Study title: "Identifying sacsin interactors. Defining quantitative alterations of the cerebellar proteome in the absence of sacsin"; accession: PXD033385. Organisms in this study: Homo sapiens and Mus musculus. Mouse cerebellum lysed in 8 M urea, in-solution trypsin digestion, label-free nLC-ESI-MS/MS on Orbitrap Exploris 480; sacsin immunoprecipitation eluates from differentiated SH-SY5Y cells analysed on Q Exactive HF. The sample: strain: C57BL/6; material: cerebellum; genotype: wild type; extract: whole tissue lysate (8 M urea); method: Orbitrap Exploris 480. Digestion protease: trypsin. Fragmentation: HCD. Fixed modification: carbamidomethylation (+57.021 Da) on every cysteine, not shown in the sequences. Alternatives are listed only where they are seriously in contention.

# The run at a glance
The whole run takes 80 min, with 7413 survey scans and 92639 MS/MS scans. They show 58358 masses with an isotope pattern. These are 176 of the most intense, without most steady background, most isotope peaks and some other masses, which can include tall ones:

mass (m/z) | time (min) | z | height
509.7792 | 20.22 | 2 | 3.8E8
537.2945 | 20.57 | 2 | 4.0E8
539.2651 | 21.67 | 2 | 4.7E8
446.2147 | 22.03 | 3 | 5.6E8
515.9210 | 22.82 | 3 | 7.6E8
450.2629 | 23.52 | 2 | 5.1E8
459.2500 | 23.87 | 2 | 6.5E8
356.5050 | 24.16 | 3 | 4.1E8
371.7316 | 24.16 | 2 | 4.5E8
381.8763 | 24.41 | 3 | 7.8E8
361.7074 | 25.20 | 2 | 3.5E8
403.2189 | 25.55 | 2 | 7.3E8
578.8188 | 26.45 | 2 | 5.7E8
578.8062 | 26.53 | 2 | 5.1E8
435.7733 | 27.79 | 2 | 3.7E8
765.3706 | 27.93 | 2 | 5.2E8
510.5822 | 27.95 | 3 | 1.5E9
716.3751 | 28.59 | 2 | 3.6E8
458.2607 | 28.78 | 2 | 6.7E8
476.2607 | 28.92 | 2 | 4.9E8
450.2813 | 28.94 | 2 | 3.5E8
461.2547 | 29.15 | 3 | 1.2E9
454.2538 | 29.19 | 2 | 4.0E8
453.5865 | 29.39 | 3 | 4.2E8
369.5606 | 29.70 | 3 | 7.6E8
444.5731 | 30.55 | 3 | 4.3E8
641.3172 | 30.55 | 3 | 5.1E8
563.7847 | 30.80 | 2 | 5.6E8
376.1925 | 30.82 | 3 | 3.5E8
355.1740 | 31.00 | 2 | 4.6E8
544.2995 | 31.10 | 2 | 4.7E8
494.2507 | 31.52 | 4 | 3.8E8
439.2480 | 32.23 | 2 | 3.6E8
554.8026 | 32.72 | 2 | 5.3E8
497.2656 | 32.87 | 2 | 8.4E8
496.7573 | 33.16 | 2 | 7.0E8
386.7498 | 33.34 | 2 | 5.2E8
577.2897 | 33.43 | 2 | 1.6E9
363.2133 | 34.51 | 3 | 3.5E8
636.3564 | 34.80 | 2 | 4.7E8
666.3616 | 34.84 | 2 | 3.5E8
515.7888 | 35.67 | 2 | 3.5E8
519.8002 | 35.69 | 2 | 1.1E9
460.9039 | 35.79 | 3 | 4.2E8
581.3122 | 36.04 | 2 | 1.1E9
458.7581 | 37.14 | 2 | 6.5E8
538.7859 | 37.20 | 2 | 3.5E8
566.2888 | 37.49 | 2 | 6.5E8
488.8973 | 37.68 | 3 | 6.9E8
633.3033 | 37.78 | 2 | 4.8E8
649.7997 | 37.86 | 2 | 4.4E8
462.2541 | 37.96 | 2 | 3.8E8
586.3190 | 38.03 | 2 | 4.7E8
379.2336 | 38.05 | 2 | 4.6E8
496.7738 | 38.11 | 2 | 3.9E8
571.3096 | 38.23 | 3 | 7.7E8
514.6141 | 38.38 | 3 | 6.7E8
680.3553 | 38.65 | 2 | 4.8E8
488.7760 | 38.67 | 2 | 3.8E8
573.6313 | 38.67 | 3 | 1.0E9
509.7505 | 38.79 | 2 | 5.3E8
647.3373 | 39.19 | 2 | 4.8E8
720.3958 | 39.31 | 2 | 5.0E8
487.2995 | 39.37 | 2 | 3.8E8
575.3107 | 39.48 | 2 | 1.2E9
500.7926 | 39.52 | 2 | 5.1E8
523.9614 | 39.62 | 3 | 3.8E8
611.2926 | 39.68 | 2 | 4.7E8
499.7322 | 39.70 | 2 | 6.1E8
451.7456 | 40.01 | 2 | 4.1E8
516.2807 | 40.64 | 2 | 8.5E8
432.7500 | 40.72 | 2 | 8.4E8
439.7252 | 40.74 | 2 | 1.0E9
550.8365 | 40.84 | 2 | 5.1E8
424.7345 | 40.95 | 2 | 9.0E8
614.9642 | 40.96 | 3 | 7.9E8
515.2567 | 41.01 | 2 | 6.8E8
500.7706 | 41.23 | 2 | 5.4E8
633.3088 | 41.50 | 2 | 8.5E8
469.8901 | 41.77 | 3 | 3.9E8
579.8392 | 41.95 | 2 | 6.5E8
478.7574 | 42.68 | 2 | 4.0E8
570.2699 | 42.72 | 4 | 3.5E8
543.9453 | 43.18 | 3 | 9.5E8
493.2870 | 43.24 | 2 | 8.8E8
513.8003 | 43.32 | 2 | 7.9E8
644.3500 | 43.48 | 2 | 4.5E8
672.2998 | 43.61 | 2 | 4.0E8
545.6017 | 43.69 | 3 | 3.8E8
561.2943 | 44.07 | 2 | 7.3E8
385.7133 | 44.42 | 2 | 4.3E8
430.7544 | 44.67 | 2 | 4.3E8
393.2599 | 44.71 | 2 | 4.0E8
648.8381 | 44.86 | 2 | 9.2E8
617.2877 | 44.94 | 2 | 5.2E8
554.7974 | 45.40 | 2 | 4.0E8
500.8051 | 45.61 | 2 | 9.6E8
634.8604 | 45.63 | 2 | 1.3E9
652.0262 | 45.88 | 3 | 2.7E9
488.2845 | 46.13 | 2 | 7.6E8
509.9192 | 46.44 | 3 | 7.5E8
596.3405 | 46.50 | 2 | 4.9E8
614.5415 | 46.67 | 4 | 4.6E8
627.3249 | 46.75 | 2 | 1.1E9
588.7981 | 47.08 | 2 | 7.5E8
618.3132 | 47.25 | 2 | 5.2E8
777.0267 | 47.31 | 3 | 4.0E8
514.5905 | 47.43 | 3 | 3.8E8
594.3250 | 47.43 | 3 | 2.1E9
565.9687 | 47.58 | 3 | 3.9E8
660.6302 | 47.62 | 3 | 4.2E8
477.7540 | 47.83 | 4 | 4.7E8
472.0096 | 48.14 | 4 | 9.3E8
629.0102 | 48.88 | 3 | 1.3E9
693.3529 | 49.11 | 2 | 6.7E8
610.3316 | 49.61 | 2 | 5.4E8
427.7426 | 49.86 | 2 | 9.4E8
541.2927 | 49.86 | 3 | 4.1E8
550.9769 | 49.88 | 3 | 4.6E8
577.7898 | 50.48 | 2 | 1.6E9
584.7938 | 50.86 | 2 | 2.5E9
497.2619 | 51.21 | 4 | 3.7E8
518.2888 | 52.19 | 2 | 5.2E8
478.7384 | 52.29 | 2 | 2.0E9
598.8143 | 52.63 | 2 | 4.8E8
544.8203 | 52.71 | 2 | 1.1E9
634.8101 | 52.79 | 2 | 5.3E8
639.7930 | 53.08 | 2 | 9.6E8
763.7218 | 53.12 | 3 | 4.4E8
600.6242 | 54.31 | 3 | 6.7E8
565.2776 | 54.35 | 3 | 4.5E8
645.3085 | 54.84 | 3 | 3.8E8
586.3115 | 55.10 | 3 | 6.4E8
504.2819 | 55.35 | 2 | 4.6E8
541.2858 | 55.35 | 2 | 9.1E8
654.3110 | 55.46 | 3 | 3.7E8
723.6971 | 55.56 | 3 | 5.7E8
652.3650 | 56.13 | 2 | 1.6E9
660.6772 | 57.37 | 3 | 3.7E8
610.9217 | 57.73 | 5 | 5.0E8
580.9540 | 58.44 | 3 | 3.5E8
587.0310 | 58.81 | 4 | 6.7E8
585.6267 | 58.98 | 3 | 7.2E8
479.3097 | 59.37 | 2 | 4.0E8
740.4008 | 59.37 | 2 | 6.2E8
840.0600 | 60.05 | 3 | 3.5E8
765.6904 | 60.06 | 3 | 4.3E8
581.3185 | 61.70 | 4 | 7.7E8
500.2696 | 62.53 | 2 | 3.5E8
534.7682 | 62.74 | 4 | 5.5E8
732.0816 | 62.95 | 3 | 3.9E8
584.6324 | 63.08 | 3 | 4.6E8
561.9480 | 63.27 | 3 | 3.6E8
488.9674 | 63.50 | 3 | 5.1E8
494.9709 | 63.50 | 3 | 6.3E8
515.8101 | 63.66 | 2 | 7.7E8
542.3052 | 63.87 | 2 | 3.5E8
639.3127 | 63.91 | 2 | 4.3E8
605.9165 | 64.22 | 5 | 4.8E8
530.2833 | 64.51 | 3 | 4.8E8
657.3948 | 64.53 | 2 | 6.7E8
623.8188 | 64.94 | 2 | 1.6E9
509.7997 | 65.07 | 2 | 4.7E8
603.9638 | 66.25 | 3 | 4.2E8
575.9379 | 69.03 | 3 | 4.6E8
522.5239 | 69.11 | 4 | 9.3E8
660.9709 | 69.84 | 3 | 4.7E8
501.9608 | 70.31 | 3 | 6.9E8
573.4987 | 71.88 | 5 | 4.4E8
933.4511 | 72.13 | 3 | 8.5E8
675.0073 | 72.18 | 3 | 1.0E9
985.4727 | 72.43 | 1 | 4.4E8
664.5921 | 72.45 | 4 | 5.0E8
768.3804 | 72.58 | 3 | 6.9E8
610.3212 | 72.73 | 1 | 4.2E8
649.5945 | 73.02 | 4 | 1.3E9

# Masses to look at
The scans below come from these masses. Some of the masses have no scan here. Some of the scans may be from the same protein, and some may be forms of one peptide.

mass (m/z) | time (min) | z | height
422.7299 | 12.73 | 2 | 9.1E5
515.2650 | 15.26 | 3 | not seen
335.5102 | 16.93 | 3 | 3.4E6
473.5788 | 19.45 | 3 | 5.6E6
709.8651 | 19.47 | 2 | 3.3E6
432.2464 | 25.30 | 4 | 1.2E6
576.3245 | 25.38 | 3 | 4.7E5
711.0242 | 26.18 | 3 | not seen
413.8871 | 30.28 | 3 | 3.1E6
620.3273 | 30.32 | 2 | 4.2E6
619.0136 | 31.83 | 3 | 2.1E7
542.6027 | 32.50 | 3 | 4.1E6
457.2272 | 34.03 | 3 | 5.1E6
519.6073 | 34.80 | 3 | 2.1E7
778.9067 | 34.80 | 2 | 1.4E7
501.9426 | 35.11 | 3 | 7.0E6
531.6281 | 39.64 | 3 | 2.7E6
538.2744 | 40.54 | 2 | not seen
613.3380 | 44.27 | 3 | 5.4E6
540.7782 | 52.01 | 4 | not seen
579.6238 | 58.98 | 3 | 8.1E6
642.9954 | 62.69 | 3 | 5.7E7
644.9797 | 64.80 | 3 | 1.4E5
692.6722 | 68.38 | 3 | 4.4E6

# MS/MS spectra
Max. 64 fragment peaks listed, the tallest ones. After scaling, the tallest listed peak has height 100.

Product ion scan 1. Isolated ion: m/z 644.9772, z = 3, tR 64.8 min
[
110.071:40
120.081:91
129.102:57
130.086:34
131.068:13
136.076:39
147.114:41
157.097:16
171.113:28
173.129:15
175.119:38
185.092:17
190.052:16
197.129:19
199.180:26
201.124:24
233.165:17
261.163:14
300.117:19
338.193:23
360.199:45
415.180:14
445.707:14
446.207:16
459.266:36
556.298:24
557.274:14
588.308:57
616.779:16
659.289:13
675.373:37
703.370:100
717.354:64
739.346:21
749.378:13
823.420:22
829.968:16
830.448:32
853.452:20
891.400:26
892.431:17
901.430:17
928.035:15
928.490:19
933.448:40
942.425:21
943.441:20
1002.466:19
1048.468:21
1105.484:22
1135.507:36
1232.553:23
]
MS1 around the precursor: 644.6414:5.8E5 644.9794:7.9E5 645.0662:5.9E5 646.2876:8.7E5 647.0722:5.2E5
Potential peptides: unassigned

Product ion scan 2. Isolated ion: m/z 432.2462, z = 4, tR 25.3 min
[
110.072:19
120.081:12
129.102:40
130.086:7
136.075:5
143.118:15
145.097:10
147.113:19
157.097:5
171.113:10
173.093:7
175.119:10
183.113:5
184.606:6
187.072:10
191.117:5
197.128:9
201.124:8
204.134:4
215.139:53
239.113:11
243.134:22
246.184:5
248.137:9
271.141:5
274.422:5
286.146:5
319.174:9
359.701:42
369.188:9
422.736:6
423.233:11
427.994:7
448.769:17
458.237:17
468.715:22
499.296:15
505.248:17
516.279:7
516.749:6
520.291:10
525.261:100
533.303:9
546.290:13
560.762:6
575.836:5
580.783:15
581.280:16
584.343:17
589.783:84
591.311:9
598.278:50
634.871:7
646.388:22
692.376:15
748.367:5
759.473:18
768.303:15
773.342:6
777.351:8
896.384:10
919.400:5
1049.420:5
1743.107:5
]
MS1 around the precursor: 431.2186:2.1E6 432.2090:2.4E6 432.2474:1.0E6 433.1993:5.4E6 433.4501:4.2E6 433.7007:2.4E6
Potential peptides:
#1 ERTATGLTHIIETRK: 99%
Source protein: Intermembrane lipid transfer protein VPS13C (Vps13c, Q8BX70)
Peaks accounted for:
129.10 y1-H2O
646.39 y5
110.07 imm. H
147.11 y1
759.47 y6
584.34 y10^2+
458.24 b4
448.77 y7^2+
499.30 y8^2+
369.19 b3-H2O
533.30 y4
130.09 y1-NH3
427.99 precursor-NH3^4+
516.28 y4-NH3
634.87 y11^2+
575.84 y10-NH3^2+
271.14 b5-H2O^2+

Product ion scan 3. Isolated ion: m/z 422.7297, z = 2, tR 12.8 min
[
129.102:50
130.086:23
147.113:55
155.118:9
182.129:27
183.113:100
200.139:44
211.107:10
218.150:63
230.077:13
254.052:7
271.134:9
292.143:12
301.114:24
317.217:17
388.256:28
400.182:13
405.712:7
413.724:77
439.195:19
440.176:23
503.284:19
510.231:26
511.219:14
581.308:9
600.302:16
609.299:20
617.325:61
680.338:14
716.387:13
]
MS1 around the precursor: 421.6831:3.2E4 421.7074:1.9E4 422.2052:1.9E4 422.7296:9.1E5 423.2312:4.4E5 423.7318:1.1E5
Potential peptides:
#1 QVNDAVAK: 99%
Source protein: Succinate-semialdehyde dehydrogenase, mitochondrial (Aldh5a1, Q8BWF0)
Peaks accounted for:
413.72 precursor-H2O^2+
218.15 y2
617.33 y6
147.11 y1
129.10 y1-H2O
200.14 a2
388.26 y4
510.23 b5-H2O
301.11 int. NDA
130.09 y1-NH3
440.18 b4-NH3
609.30 b6-H2O
503.28 y5
439.20 b4-H2O
317.22 y3
600.30 y6-NH3
511.22 b5-NH3
680.34 b7-H2O
400.18 int. VNDA
230.08 int. ND
716.39 y7
211.11 b2-NH3

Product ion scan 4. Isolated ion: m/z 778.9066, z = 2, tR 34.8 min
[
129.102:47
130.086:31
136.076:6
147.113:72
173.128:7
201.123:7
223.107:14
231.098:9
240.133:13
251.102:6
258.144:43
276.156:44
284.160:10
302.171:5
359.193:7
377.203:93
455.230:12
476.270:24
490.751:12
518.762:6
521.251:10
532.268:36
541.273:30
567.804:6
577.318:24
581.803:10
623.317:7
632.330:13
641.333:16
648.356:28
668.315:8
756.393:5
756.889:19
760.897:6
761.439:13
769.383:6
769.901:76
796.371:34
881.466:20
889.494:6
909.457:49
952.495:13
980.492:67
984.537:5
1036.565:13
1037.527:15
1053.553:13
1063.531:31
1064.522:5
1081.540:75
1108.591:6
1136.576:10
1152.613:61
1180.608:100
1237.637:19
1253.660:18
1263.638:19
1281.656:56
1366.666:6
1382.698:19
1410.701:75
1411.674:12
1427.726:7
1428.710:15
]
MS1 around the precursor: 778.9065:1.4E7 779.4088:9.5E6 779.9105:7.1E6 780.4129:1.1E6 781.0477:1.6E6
Potential peptides:
#1 SYNRFQIATVTEK: 99%
Source protein: Proteasome subunit beta type-4 (Psmb4, P99026)
Peaks accounted for:
1180.61 b10
377.20 y3
769.90 precursor-H2O^2+
1410.70 b12
1081.54 b9
147.11 y1
980.49 b8
1152.61 a10
1281.66 b11
909.46 b7
129.10 y1-H2O
276.16 y2
258.14 y2-H2O
532.27 b9-H2O^2+
796.37 b6
130.09 y1-NH3
1063.53 b9-H2O
541.27 b9^2+
648.36 y6
476.27 y4
577.32 y5
881.47 a7
1382.70 a12
1263.64 b11-H2O
1253.66 a11
641.33 b11^2+
223.11 a2
952.50 a8
632.33 b11-H2O^2+
1053.55 a9
761.44 y7
1036.57 y9
490.75 b8^2+
455.23 b7^2+
521.25 b4
284.16 int. TVT-H2O
581.80 b10-H2O^2+
231.10 int. TE
668.32 b5
359.19 y3-H2O
201.12 int. TV
173.13 int. TV-CO
136.08 imm. Y
251.10 b2
889.49 y8
302.17 int. TVT
1064.52 b9-NH3

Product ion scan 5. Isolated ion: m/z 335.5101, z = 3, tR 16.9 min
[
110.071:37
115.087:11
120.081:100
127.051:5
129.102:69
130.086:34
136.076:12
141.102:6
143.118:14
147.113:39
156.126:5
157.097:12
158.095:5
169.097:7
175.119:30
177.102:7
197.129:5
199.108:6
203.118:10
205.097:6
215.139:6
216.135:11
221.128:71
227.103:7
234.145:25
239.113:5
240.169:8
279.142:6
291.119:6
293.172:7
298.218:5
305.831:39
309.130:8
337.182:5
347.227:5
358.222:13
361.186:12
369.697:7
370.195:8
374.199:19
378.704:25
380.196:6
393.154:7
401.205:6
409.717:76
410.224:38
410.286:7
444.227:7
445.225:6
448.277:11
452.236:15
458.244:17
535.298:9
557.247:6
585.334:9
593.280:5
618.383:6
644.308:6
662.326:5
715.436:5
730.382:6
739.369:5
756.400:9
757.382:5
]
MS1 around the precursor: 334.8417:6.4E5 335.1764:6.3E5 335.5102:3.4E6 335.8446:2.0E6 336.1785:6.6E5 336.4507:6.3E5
Potential peptides:
#1 TFGNHTLSK: 99%
Source protein: Oxidation resistance protein 1 (Oxr1, Q4KMM3)
Peaks accounted for:
120.08 imm. F
221.13 a2
129.10 y1-H2O
147.11 y1
110.07 imm. H
130.09 y1-NH3
378.70 y7^2+
234.15 y2
452.24 y8^2+
448.28 y4
216.14 y2-H2O
585.33 y5
756.40 y7
370.20 y7-NH3^2+
309.13 int. GNH
369.70 y7-H2O^2+
293.17 y5^2+
177.10 int. FG-CO
557.25 b5
215.14 int. TL
205.10 int. FG
739.37 y7-NH3
347.23 y3
239.11 int. HT
197.13 int. TL-H2O

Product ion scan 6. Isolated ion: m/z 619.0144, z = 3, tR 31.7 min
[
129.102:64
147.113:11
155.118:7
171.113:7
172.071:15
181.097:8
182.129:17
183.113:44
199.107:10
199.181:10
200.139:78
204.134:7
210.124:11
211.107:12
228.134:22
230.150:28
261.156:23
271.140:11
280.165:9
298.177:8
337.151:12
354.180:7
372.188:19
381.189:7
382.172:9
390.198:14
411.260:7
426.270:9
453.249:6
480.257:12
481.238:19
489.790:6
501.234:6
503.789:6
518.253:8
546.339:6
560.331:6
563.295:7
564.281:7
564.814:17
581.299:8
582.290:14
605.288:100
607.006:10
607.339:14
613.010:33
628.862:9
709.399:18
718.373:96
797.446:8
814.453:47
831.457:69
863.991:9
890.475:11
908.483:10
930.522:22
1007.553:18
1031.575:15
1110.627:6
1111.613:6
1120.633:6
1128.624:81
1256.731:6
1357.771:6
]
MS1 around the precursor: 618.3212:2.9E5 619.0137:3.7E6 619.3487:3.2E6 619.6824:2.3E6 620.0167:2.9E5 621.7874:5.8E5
Potential peptides:
#1 QVGNVTKPTVIISQEGGK: 99%
Source protein: Fatty acid-binding protein, brain (Fabp7, P51880)
Peaks accounted for:
605.29 y6
718.37 y7
1128.62 y11
200.14 a2
831.46 y8
129.10 y1-H2O
814.45 y16^2+
613.01 precursor-H2O^3+
230.15 int. TK
261.16 y3
228.13 b2
930.52 y9
372.19 y4-H2O
481.24 b5-NH3
709.40 b7-H2O
1007.55 b10-NH3
564.81 y11^2+
1031.58 y10
172.07 int. GN
390.20 y4
582.29 b6-NH3
480.26 b5-H2O
211.11 b2-NH3
147.11 y1
271.14 int. VGN
210.12 b2-H2O
199.11 int. PT
908.48 b9-NH3
863.99 y17^2+
628.86 y12^2+
280.17 int. PTV-H2O
426.27 int. VTKP
382.17 b4-NH3
298.18 int. PTV
518.25 y5
581.30 b6-H2O
181.10 int. PT-H2O
411.26 int. PTVI
171.11 int. PT-CO
381.19 b4-H2O
204.13 y2
1120.63 b11-NH3
560.33 b11-H2O^2+
1256.73 y12
501.23 y5-NH3
1357.77 y13
503.79 b10-H2O^2+

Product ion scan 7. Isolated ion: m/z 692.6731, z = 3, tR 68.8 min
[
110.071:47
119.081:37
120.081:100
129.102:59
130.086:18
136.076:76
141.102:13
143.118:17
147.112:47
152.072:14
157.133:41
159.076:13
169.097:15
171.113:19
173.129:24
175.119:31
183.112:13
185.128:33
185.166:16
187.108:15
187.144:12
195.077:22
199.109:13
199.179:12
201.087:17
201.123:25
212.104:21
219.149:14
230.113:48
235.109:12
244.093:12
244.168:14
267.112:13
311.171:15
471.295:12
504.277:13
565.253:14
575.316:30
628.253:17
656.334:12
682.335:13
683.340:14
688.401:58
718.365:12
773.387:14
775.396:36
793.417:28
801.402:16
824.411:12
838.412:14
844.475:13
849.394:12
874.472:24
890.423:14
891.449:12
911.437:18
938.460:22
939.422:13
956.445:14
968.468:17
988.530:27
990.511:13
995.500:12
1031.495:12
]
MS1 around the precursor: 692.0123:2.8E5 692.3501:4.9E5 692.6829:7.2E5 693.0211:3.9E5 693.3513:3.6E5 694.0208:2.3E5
Potential peptides:
#1 QTVPASDQEMNSVLAELSR via the M+1 peak: 90%
Source protein: Plexin-B1 (Plxnb1, Q8CJH3)
Peaks accounted for:
688.40 y6
230.11 b2
175.12 y1
575.32 y5
988.53 y9
212.10 b2-H2O
311.17 b3-H2O
504.28 y4

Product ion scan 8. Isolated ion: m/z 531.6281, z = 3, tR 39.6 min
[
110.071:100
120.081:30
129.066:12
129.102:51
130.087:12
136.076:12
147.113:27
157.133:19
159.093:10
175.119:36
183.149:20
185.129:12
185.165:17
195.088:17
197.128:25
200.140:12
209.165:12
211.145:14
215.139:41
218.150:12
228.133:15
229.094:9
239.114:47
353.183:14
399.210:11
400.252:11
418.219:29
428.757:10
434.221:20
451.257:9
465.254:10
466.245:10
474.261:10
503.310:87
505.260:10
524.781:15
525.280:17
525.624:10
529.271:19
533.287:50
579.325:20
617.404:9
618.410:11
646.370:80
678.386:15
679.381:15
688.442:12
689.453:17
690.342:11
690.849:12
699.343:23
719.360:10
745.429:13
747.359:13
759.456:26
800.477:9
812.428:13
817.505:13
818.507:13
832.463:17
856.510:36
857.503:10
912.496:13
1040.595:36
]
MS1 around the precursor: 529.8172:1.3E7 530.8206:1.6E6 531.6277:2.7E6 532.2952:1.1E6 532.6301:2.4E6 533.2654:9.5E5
Potential peptides:
#1 HTWKPSPLIVMQR: 99%
Source protein: Mitochondrial fission regulator 1-like (Mtfr1l, Q9CWE0)
Peaks accounted for:
110.07 imm. H
646.37 y5
533.29 y4
239.11 b2
175.12 y1
856.51 y7
1040.60 y9
759.46 y6
434.22 y3
525.62 precursor-H2O^3+
428.76 y7^2+
159.09 imm. W
719.36 b6-H2O
474.26 b8^2+
465.25 b8-H2O^2+

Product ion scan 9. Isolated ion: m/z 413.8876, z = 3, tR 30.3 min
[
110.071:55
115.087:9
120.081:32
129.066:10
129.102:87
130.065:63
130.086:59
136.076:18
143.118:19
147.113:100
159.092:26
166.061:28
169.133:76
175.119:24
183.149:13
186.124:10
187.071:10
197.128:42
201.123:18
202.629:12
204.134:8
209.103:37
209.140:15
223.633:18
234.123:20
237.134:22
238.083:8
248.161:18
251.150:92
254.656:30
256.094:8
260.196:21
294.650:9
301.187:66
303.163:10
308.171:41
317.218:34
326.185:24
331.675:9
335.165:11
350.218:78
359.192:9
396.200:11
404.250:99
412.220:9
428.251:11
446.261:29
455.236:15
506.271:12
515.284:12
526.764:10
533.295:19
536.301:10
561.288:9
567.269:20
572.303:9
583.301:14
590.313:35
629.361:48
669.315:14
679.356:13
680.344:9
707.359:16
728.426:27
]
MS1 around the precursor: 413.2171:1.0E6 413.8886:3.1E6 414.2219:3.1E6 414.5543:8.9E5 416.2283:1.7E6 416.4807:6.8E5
Potential peptides:
#1 IHVWNGESGIK: 99%
Source protein: WD repeat-containing protein 82 (Wdr82, Q8BFQ4)
Peaks accounted for:
147.11 y1
404.25 y4
251.15 b2
129.10 y1-H2O
350.22 b3
130.09 y1-NH3
110.07 imm. H
590.31 y6
317.22 y3
159.09 imm. W
260.20 y2
533.30 y5
707.36 b6
202.63 y4^2+
515.28 y5-H2O
536.30 b4
572.30 y6-H2O

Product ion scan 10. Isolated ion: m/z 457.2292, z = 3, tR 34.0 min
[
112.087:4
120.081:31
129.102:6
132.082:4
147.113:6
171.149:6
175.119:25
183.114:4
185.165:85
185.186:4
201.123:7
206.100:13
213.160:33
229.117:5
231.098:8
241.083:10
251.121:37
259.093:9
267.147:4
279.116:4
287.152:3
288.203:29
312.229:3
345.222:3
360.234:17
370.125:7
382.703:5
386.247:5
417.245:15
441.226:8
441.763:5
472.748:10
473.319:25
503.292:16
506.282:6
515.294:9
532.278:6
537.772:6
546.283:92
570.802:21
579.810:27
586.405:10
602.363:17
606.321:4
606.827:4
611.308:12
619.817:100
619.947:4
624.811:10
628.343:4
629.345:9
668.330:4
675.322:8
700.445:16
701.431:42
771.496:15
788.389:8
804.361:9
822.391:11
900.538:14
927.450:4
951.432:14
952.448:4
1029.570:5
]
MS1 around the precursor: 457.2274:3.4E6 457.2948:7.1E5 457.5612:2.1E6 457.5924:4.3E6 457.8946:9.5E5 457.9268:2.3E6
Potential peptides:
#1 MFFRQQDEIR: 99%
Source protein: Coronin-2B (Coro2b, Q8BH44)
Peaks accounted for:
619.82 y9^2+
546.28 y8^2+
251.12 a2
120.08 imm. F
288.20 y2
175.12 y1
417.25 y3
611.31 y9-NH3^2+
472.75 y7^2+
788.39 y6
532.28 y4
537.77 y8-NH3^2+
279.12 b2
112.09 imm. R-NH3
Probably co-isolated: LVEEEANILGRK [z=3] - y1 147.11, b2 213.16, y3 360.23, y4 473.32, y5 586.41, y6 700.45, y9 1029.57

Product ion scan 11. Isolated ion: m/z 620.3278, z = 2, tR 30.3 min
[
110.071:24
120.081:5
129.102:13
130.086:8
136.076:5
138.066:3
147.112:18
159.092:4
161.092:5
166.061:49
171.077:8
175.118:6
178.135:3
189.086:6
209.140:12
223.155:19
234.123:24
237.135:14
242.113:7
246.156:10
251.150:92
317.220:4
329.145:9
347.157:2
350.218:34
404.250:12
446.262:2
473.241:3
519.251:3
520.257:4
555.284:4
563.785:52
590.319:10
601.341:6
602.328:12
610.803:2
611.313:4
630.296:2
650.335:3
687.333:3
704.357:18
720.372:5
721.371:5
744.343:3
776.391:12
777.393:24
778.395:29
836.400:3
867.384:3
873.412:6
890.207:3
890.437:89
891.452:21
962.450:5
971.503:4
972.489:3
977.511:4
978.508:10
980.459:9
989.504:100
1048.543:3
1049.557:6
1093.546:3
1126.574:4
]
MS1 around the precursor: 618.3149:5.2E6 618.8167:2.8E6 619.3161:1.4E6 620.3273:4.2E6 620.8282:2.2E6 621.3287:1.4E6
Same neutral mass as scan 9, in a different charge state and at about the same time. The peaks in common include scan 9's b2, b3, y1, y3, y4 and y6.
Potential peptides:
#1 IHVWNGESGIK: 99%
Source protein: WD repeat-containing protein 82 (Wdr82, Q8BFQ4)
Peaks accounted for:
989.50 y9
251.15 b2
890.44 y8
563.79 y10^2+
350.22 b3
110.07 imm. H
223.16 a2
147.11 y1
704.36 y7
237.14 int. HV
129.10 y1-H2O
209.14 int. HV-CO
404.25 y4
590.32 y6
980.46 b9
130.09 y1-NH3
873.41 y8-NH3
962.45 b9-H2O
1126.57 y10
317.22 y3
159.09 imm. W
650.34 b5
836.40 b7
1093.55 b10
687.33 y7-NH3

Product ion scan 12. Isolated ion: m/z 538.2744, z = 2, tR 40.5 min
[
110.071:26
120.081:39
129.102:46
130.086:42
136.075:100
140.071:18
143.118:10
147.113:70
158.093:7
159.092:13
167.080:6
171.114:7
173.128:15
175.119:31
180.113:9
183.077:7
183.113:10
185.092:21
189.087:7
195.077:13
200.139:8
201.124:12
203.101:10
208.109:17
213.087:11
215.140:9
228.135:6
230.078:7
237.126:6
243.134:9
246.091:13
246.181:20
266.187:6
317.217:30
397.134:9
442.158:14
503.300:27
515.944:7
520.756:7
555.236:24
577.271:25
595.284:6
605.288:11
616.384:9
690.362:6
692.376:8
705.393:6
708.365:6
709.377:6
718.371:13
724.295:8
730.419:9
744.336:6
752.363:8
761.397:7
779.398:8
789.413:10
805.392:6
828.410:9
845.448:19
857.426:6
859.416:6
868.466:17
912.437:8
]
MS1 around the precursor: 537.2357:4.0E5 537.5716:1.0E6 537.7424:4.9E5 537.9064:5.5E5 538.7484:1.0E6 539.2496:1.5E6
Potential peptides:
#1 ETDNLWAVK: 99%
Source protein: Intermembrane lipid transfer protein VPS13C (Vps13c, Q8BX70)
Peaks accounted for:
147.11 y1
129.10 y1-H2O
130.09 y1-NH3
317.22 y3
503.30 y4
555.24 b5-H2O
246.18 y2
845.45 y7
442.16 b4-H2O
159.09 imm. W
213.09 b2-H2O
203.10 a2
730.42 y6
828.41 y7-NH3
616.38 y5

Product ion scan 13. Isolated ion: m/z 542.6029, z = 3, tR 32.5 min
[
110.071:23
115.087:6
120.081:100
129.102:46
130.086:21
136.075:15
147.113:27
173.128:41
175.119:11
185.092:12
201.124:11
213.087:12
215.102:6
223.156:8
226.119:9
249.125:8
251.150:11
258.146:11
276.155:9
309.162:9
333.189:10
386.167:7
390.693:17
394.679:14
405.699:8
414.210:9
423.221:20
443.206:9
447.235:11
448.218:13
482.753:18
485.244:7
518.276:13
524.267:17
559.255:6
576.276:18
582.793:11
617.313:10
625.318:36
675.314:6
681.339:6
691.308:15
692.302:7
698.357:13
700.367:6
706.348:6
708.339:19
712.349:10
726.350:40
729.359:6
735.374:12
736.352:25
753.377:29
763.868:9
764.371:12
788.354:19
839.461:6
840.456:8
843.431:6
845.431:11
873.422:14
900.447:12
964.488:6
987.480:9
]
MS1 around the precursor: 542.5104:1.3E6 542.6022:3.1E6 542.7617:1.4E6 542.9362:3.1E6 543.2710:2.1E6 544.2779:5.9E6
Potential peptides:
#1 VDRNGPSFQTTFEK: 99%
Source protein: Intermembrane lipid transfer protein VPS13C (Vps13c, Q8BX70)
Peaks accounted for:
120.08 imm. F
129.10 y1-H2O
726.35 b7
625.32 y5
753.38 y6
147.11 y1
736.35 y6-NH3
130.09 y1-NH3
423.22 y3
708.34 b7-H2O
524.27 y4
873.42 b8
698.36 a7
900.45 y7
185.09 int. PS
735.37 y6-H2O
764.37 y13^2+ 13C
258.15 y2-H2O
276.16 y2
763.87 y13^2+
987.48 y8
485.24 b4
215.10 b2
706.35 y12^2+

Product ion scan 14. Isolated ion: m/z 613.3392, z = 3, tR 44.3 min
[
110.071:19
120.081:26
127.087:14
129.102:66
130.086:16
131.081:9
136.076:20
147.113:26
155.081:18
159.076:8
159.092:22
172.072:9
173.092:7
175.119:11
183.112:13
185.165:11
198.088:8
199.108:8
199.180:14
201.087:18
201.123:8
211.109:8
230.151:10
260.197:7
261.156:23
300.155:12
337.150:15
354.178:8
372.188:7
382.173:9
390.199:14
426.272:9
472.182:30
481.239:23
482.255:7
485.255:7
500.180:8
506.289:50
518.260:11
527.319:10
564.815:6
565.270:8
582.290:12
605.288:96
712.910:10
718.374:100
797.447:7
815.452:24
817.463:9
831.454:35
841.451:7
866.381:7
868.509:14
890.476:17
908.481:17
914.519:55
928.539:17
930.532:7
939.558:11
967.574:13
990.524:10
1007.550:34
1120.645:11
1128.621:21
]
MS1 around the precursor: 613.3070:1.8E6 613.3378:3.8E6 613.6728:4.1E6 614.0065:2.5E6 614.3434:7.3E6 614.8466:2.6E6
Compared with scan 6, this peptide measures about 17.03 Da lighter. Recurring here: that scan's y4, y5, y6, y7, y8, y9, y11 and y11^2+. Shifted by that mass: scan 6's b2 to 211.11.
Potential peptides:
#1 [Gln->pyro-Glu]-QVGNVTKPTVIISQEGGK: 99%
Source protein: Fatty acid-binding protein, brain (Fabp7, P51880)
Peaks accounted for:
718.37 y7
605.29 y6
129.10 y1-H2O
831.45 y8
1007.55 b10
147.11 y1
261.16 y3
481.24 b5
1128.62 y11
890.48 b9-H2O
908.48 b9
130.09 y1-NH3
390.20 y4
183.11 a2
582.29 b6
518.26 y5
1120.65 b11
230.15 int. TK
990.52 b10-NH3
172.07 int. GN
382.17 b4
131.08 y3^2+
426.27 int. VTKP
354.18 a4
199.11 int. PT
201.12 int. VT
211.11 b2
565.27 b6-NH3
372.19 y4-H2O
930.53 y9
564.82 y11^2+

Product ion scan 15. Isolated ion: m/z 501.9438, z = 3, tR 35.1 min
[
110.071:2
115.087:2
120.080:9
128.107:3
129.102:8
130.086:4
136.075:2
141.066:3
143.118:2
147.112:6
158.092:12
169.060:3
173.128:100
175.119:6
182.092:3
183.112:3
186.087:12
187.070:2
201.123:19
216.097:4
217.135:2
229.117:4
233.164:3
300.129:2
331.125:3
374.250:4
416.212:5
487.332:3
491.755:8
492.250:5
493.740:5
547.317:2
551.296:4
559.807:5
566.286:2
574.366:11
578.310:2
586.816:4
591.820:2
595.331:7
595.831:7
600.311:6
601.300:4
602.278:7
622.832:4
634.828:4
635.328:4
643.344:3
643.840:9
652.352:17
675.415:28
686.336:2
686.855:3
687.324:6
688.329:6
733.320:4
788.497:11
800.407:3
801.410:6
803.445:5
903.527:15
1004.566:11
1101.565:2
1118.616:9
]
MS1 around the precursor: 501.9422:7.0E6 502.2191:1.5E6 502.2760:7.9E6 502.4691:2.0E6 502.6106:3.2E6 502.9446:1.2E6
Potential peptides:
#1 SLNANTDITSLARK: 99%
Source protein: Kinesin-associated protein 3 (Kifap3, P70188)
Peaks accounted for:
173.13 a2
675.42 y6
201.12 b2
652.35 y12^2+
903.53 y8
186.09 int. NA
158.09 int. NA-CO
574.37 y5
1004.57 y9
788.50 y7
1118.62 y10
643.84 y12-NH3^2+
129.10 y1-H2O
595.83 y11^2+ 13C
595.33 y11^2+
147.11 y1
559.81 y10^2+
216.10 int. NT
374.25 y3
551.30 y10-NH3^2+
586.82 y11-NH3^2+
229.12 int. DI
130.09 y1-NH3
601.30 b6
487.33 y4
331.13 int. NTD
183.11 b2-H2O
643.34 y12-H2O^2+
300.13 int. NAN

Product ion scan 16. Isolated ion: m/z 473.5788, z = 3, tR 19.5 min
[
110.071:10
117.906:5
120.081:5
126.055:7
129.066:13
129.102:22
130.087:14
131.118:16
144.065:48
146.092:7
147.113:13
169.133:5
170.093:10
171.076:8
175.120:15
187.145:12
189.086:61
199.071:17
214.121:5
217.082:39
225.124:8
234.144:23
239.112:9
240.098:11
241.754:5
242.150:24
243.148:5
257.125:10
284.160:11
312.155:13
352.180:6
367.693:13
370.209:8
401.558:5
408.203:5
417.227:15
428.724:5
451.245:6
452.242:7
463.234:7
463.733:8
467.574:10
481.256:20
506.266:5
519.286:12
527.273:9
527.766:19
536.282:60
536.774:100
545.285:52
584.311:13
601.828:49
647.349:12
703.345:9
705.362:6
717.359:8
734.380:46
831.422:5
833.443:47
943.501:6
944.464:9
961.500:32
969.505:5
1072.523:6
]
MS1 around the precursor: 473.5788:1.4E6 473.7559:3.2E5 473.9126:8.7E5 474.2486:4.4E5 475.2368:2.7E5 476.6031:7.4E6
Potential peptides:
#1 DTIQQVSQRESK: 99%
Source protein: Oxidation resistance protein 1 (Oxr1, Q4KMM3)
Peaks accounted for:
536.77 y9-NH3^2+
189.09 a2
536.28 y9-H2O^2+
545.29 y9^2+
601.83 y10^2+
833.44 y7
734.38 y6
217.08 b2
961.50 y8
242.15 int. IQ
234.14 y2
129.10 y1-H2O
481.26 y8^2+
199.07 b2-H2O
417.23 y7^2+
130.09 y1-NH3
312.16 b3-H2O
367.69 y6^2+
147.11 y1
647.35 y5
519.29 y4
257.13 int. QQ
467.57 precursor-H2O^3+
370.21 int. IQQ
943.50 y8-H2O

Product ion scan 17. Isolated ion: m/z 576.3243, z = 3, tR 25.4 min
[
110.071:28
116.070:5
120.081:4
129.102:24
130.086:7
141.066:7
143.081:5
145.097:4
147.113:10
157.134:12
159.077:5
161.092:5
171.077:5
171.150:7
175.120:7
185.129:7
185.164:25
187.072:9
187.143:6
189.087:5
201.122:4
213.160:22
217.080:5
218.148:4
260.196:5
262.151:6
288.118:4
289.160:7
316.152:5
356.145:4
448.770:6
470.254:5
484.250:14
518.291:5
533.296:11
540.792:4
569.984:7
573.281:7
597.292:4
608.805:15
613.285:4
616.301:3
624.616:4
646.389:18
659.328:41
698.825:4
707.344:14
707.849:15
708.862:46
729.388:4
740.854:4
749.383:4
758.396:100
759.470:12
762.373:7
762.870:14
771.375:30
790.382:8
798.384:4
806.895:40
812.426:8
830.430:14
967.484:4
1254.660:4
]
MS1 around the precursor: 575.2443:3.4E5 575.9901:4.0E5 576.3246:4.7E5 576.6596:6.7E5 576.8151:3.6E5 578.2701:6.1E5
Potential peptides:
#1 ERTATGLTHIIETRK via the M+1 peak: 99%
Source protein: Intermembrane lipid transfer protein VPS13C (Vps13c, Q8BX70)
Peaks accounted for:
110.07 imm. H
129.10 y1-H2O
646.39 y5
484.25 b9^2+
830.43 b8
759.47 y6
533.30 y4
147.11 y1
812.43 b8-H2O
569.98 precursor-H2O^3+
130.09 y1-NH3
448.77 y7^2+
729.39 b7
540.79 b10^2+
967.48 b9
616.30 b6

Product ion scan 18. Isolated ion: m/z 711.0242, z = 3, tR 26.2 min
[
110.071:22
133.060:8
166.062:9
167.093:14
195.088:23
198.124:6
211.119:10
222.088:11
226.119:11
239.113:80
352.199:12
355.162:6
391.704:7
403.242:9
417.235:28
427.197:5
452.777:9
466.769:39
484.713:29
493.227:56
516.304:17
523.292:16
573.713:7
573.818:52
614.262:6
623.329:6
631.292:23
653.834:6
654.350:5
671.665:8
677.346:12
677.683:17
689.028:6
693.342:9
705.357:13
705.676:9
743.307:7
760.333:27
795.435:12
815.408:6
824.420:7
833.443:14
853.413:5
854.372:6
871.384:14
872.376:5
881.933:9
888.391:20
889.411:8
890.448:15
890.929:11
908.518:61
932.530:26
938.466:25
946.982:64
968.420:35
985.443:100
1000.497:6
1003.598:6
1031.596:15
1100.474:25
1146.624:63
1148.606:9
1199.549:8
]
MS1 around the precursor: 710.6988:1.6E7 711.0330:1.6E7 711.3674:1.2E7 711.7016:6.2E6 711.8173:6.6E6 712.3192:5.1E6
Potential peptides:
#1 THLDRPLVVDPQENRNNN: 99%
Source protein: Voltage-dependent P/Q-type calcium channel subunit alpha-1A (Cacna1a, P97445)
Peaks accounted for:
985.44 y8
239.11 b2
946.98 y16^2+
1146.62 b10
493.23 y8^2+
573.82 b10^2+
466.77 b8^2+
968.42 y8-NH3
484.71 y8-NH3^2+
417.24 b7^2+
760.33 y6
932.53 b8
938.47 y16-NH3^2+
1100.47 y9
631.29 y5
110.07 imm. H
888.39 y7
516.30 b9^2+
677.68 y17^3+ 13C
1031.60 b9
890.45 y15^2+
705.36 precursor-NH3^3+
352.20 b3
677.35 y17^3+
226.12 int. PQ
211.12 a2
881.93 y15-NH3^2+
1199.55 y10
133.06 y1
824.42 y14-NH3^2+
743.31 y6-NH3
614.26 y5-NH3
623.33 b5
198.12 int. PQ-CO
355.16 int. PQE

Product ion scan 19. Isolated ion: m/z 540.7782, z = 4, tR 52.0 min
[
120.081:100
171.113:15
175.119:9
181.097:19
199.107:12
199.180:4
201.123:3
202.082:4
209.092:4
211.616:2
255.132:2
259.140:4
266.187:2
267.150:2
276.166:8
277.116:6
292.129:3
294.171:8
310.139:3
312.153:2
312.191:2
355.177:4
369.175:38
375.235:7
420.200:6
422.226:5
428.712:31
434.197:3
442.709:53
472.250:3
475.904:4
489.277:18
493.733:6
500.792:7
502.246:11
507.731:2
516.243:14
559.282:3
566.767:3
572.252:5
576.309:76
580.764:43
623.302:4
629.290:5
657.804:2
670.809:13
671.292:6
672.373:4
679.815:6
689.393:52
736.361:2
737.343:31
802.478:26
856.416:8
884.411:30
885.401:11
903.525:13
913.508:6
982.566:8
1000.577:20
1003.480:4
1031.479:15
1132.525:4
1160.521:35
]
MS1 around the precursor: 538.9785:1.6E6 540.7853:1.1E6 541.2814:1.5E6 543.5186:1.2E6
Potential peptides:
#1 RHQSGGNFFEPTLLSNVTR: 99%
Source protein: Succinate-semialdehyde dehydrogenase, mitochondrial (Aldh5a1, Q8BWF0)
Peaks accounted for:
120.08 imm. F
576.31 y5
442.71 b8^2+
689.39 y6
580.76 b10^2+
369.18 b7^2+
1160.52 b10
737.34 b7
884.41 b8
802.48 y7
1000.58 y9
181.10 int. PT-H2O
489.28 y4
1031.48 b9
171.11 int. PT-CO
516.24 b9^2+
670.81 b12-H2O^2+
903.53 y8
199.11 int. PT
175.12 y1
856.42 a8
294.17 b2
276.17 y2
982.57 y9-H2O
500.79 y9^2+
375.24 y3
679.82 b12^2+
277.12 int. FE
572.25 b10-NH3^2+
422.23 b3
629.29 b11^2+
623.30 b6
202.08 int. SN
259.14 y2-NH3
1003.48 a9
1132.53 a10
672.37 y6-NH3
559.28 y5-NH3
472.25 y4-NH3
201.12 int. LS
434.20 b8-NH3^2+
211.62 b3^2+
736.36 b13^2+
312.19 int. PTL
255.13 b4^2+
507.73 b9-NH3^2+
312.15 b6^2+

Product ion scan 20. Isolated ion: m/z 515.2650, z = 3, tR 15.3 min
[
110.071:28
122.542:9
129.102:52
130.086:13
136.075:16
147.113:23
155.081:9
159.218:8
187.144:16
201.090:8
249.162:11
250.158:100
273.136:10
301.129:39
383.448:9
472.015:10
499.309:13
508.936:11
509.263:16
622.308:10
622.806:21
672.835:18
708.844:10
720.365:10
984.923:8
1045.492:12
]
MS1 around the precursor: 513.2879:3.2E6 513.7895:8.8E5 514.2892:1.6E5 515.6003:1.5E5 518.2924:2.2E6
Potential peptides:
#1 KATGVSAEDADPRAR: 60%
#2 none of these: 40%
Source protein: Oxidation resistance protein 1 (Oxr1, Q4KMM3), if the peptide is right
Peaks accounted for:
250.16 y4^2+
672.84 y13^2+
509.26 precursor-H2O^3+
499.31 y4
1045.49 b11
622.31 y12^2+

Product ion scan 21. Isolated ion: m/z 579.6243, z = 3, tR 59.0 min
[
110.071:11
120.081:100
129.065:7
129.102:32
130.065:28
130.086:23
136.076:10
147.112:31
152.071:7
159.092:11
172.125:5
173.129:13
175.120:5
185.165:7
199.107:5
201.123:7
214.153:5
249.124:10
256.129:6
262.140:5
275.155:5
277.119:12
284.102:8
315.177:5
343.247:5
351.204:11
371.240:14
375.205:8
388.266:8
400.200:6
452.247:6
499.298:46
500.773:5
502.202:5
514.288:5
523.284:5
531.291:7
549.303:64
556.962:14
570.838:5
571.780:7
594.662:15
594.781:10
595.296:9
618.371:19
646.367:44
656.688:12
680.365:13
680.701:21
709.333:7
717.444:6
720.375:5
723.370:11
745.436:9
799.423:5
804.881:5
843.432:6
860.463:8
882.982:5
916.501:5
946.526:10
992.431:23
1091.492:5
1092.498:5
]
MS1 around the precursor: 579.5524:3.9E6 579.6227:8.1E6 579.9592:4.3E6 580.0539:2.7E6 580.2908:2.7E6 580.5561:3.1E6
Potential peptides:
#1 RTIQFVD[Dehydrated]WCPTGFK: 35%
#2 none of these: 65%
Source protein: Tubulin alpha-1A chain (Tuba1a, P68369) (or a close relative), if the peptide is right
Peaks accounted for:
120.08 imm. F
549.30 y5
499.30 b4
646.37 b5
129.10 y1-H2O
147.11 y1
130.09 y1-NH3
992.43 y8
618.37 a5
371.24 b3
159.09 imm. W
351.20 y3
594.78 b9^2+
745.44 b6
375.21 int. QFV
284.10 int. D[Dehydrated]W
709.33 y6
531.29 y5-H2O
452.25 y4
256.13 int. PTG
717.44 a6
1092.50 y9 13C
275.16 y5^2+
343.25 a3
199.11 int. PT
315.18 b5-NH3^2+
1091.49 y9

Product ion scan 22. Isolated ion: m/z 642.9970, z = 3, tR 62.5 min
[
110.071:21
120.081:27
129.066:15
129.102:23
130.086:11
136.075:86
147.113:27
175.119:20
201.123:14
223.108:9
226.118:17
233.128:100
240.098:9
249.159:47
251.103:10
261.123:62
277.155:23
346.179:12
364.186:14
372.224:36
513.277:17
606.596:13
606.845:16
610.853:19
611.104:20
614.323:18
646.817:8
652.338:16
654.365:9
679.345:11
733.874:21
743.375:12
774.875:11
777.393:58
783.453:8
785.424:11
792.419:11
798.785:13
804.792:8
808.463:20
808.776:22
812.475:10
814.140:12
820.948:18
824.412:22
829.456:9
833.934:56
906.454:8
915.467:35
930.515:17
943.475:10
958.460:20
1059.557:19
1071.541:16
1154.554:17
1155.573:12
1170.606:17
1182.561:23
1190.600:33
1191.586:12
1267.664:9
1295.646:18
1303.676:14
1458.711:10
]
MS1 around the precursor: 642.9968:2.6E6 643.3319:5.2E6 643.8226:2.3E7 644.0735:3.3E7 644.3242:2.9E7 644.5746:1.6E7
Potential peptides:
#1 PYLSYLMEFRSPAPQK: 99%
Source protein: Coronin-2B (Coro2b, Q8BH44)
Peaks accounted for:
233.13 a2
136.08 imm. Y
261.12 b2
777.39 y13^2+
833.93 y14^2+
249.16 int. YL-CO
372.22 y3
915.47 y15^2+
1190.60 y10
120.08 imm. F
147.11 y1
277.16 int. YL
129.10 y1-H2O
733.87 y12^2+
1059.56 y9
930.52 y8
226.12 int. PQ
652.34 y11^2+
1303.68 y11
201.12 int. LS
364.19 int. YLS
346.18 int. YLS-H2O
130.09 y1-NH3
251.10 int. SY
223.11 int. SY-CO
783.45 y7
906.45 y15-H2O^2+

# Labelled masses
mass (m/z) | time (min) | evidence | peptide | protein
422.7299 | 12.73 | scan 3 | QVNDAVAK | Aldh5a1
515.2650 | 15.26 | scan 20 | KATGVSAEDADPRAR (uncertain) | Oxr1, if the peptide is right
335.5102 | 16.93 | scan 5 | TFGNHTLSK | Oxr1
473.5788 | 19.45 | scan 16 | DTIQQVSQRESK | Oxr1
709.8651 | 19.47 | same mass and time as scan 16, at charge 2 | DTIQQVSQRESK | Oxr1
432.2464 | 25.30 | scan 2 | ERTATGLTHIIETRK | Vps13c
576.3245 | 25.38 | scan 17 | ERTATGLTHIIETRK via the M+1 peak | Vps13c
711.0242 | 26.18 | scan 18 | THLDRPLVVDPQENRNNN | Cacna1a
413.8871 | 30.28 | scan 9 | IHVWNGESGIK | Wdr82
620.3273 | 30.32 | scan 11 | IHVWNGESGIK | Wdr82
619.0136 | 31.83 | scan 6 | QVGNVTKPTVIISQEGGK | Fabp7
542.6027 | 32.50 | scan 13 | VDRNGPSFQTTFEK | Vps13c
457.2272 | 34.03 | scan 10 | MFFRQQDEIR | Coro2b
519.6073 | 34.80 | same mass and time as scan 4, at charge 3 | SYNRFQIATVTEK | Psmb4
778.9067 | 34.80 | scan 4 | SYNRFQIATVTEK | Psmb4
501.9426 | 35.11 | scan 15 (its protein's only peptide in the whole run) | SLNANTDITSLARK | Kifap3 (rests on one peptide)
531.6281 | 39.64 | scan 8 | HTWKPSPLIVMQR | Mtfr1l
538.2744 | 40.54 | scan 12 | ETDNLWAVK | Vps13c
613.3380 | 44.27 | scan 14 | [Gln->pyro-Glu]-QVGNVTKPTVIISQEGGK | Fabp7
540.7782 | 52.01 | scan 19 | RHQSGGNFFEPTLLSNVTR | Aldh5a1
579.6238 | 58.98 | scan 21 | RTIQFVD[Dehydrated]WCPTGFK (only a guess) | Tuba1a (or a close relative), if the peptide is right
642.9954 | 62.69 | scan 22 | PYLSYLMEFRSPAPQK | Coro2b
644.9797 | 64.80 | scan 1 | unknown | -
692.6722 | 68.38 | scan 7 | QTVPASDQEMNSVLAELSR via the M+1 peak | Plxnb1

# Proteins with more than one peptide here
- Scans 2, 12, 13 and 17: 3 peptides of Intermembrane lipid transfer protein VPS13C (Vps13c, Q8BX70). These scans cover residues 671-685, 997-1010 and 2229-2237 of its 3748 residues.
- Scans 3 and 19: 2 peptides of Succinate-semialdehyde dehydrogenase, mitochondrial (Aldh5a1, Q8BWF0). These scans cover residues 383-390 and 400-418 of its 523 residues.
- Scans 5 and 16: 2 peptides of Oxidation resistance protein 1 (Oxr1, Q4KMM3). These scans cover residues 512-523 and 843-851 of its 866 residues. Scan 20 may belong here too.
- Scans 10 and 22: 2 peptides of Coronin-2B (Coro2b, Q8BH44). These scans cover residues 305-320 and 441-450 of its 480 residues.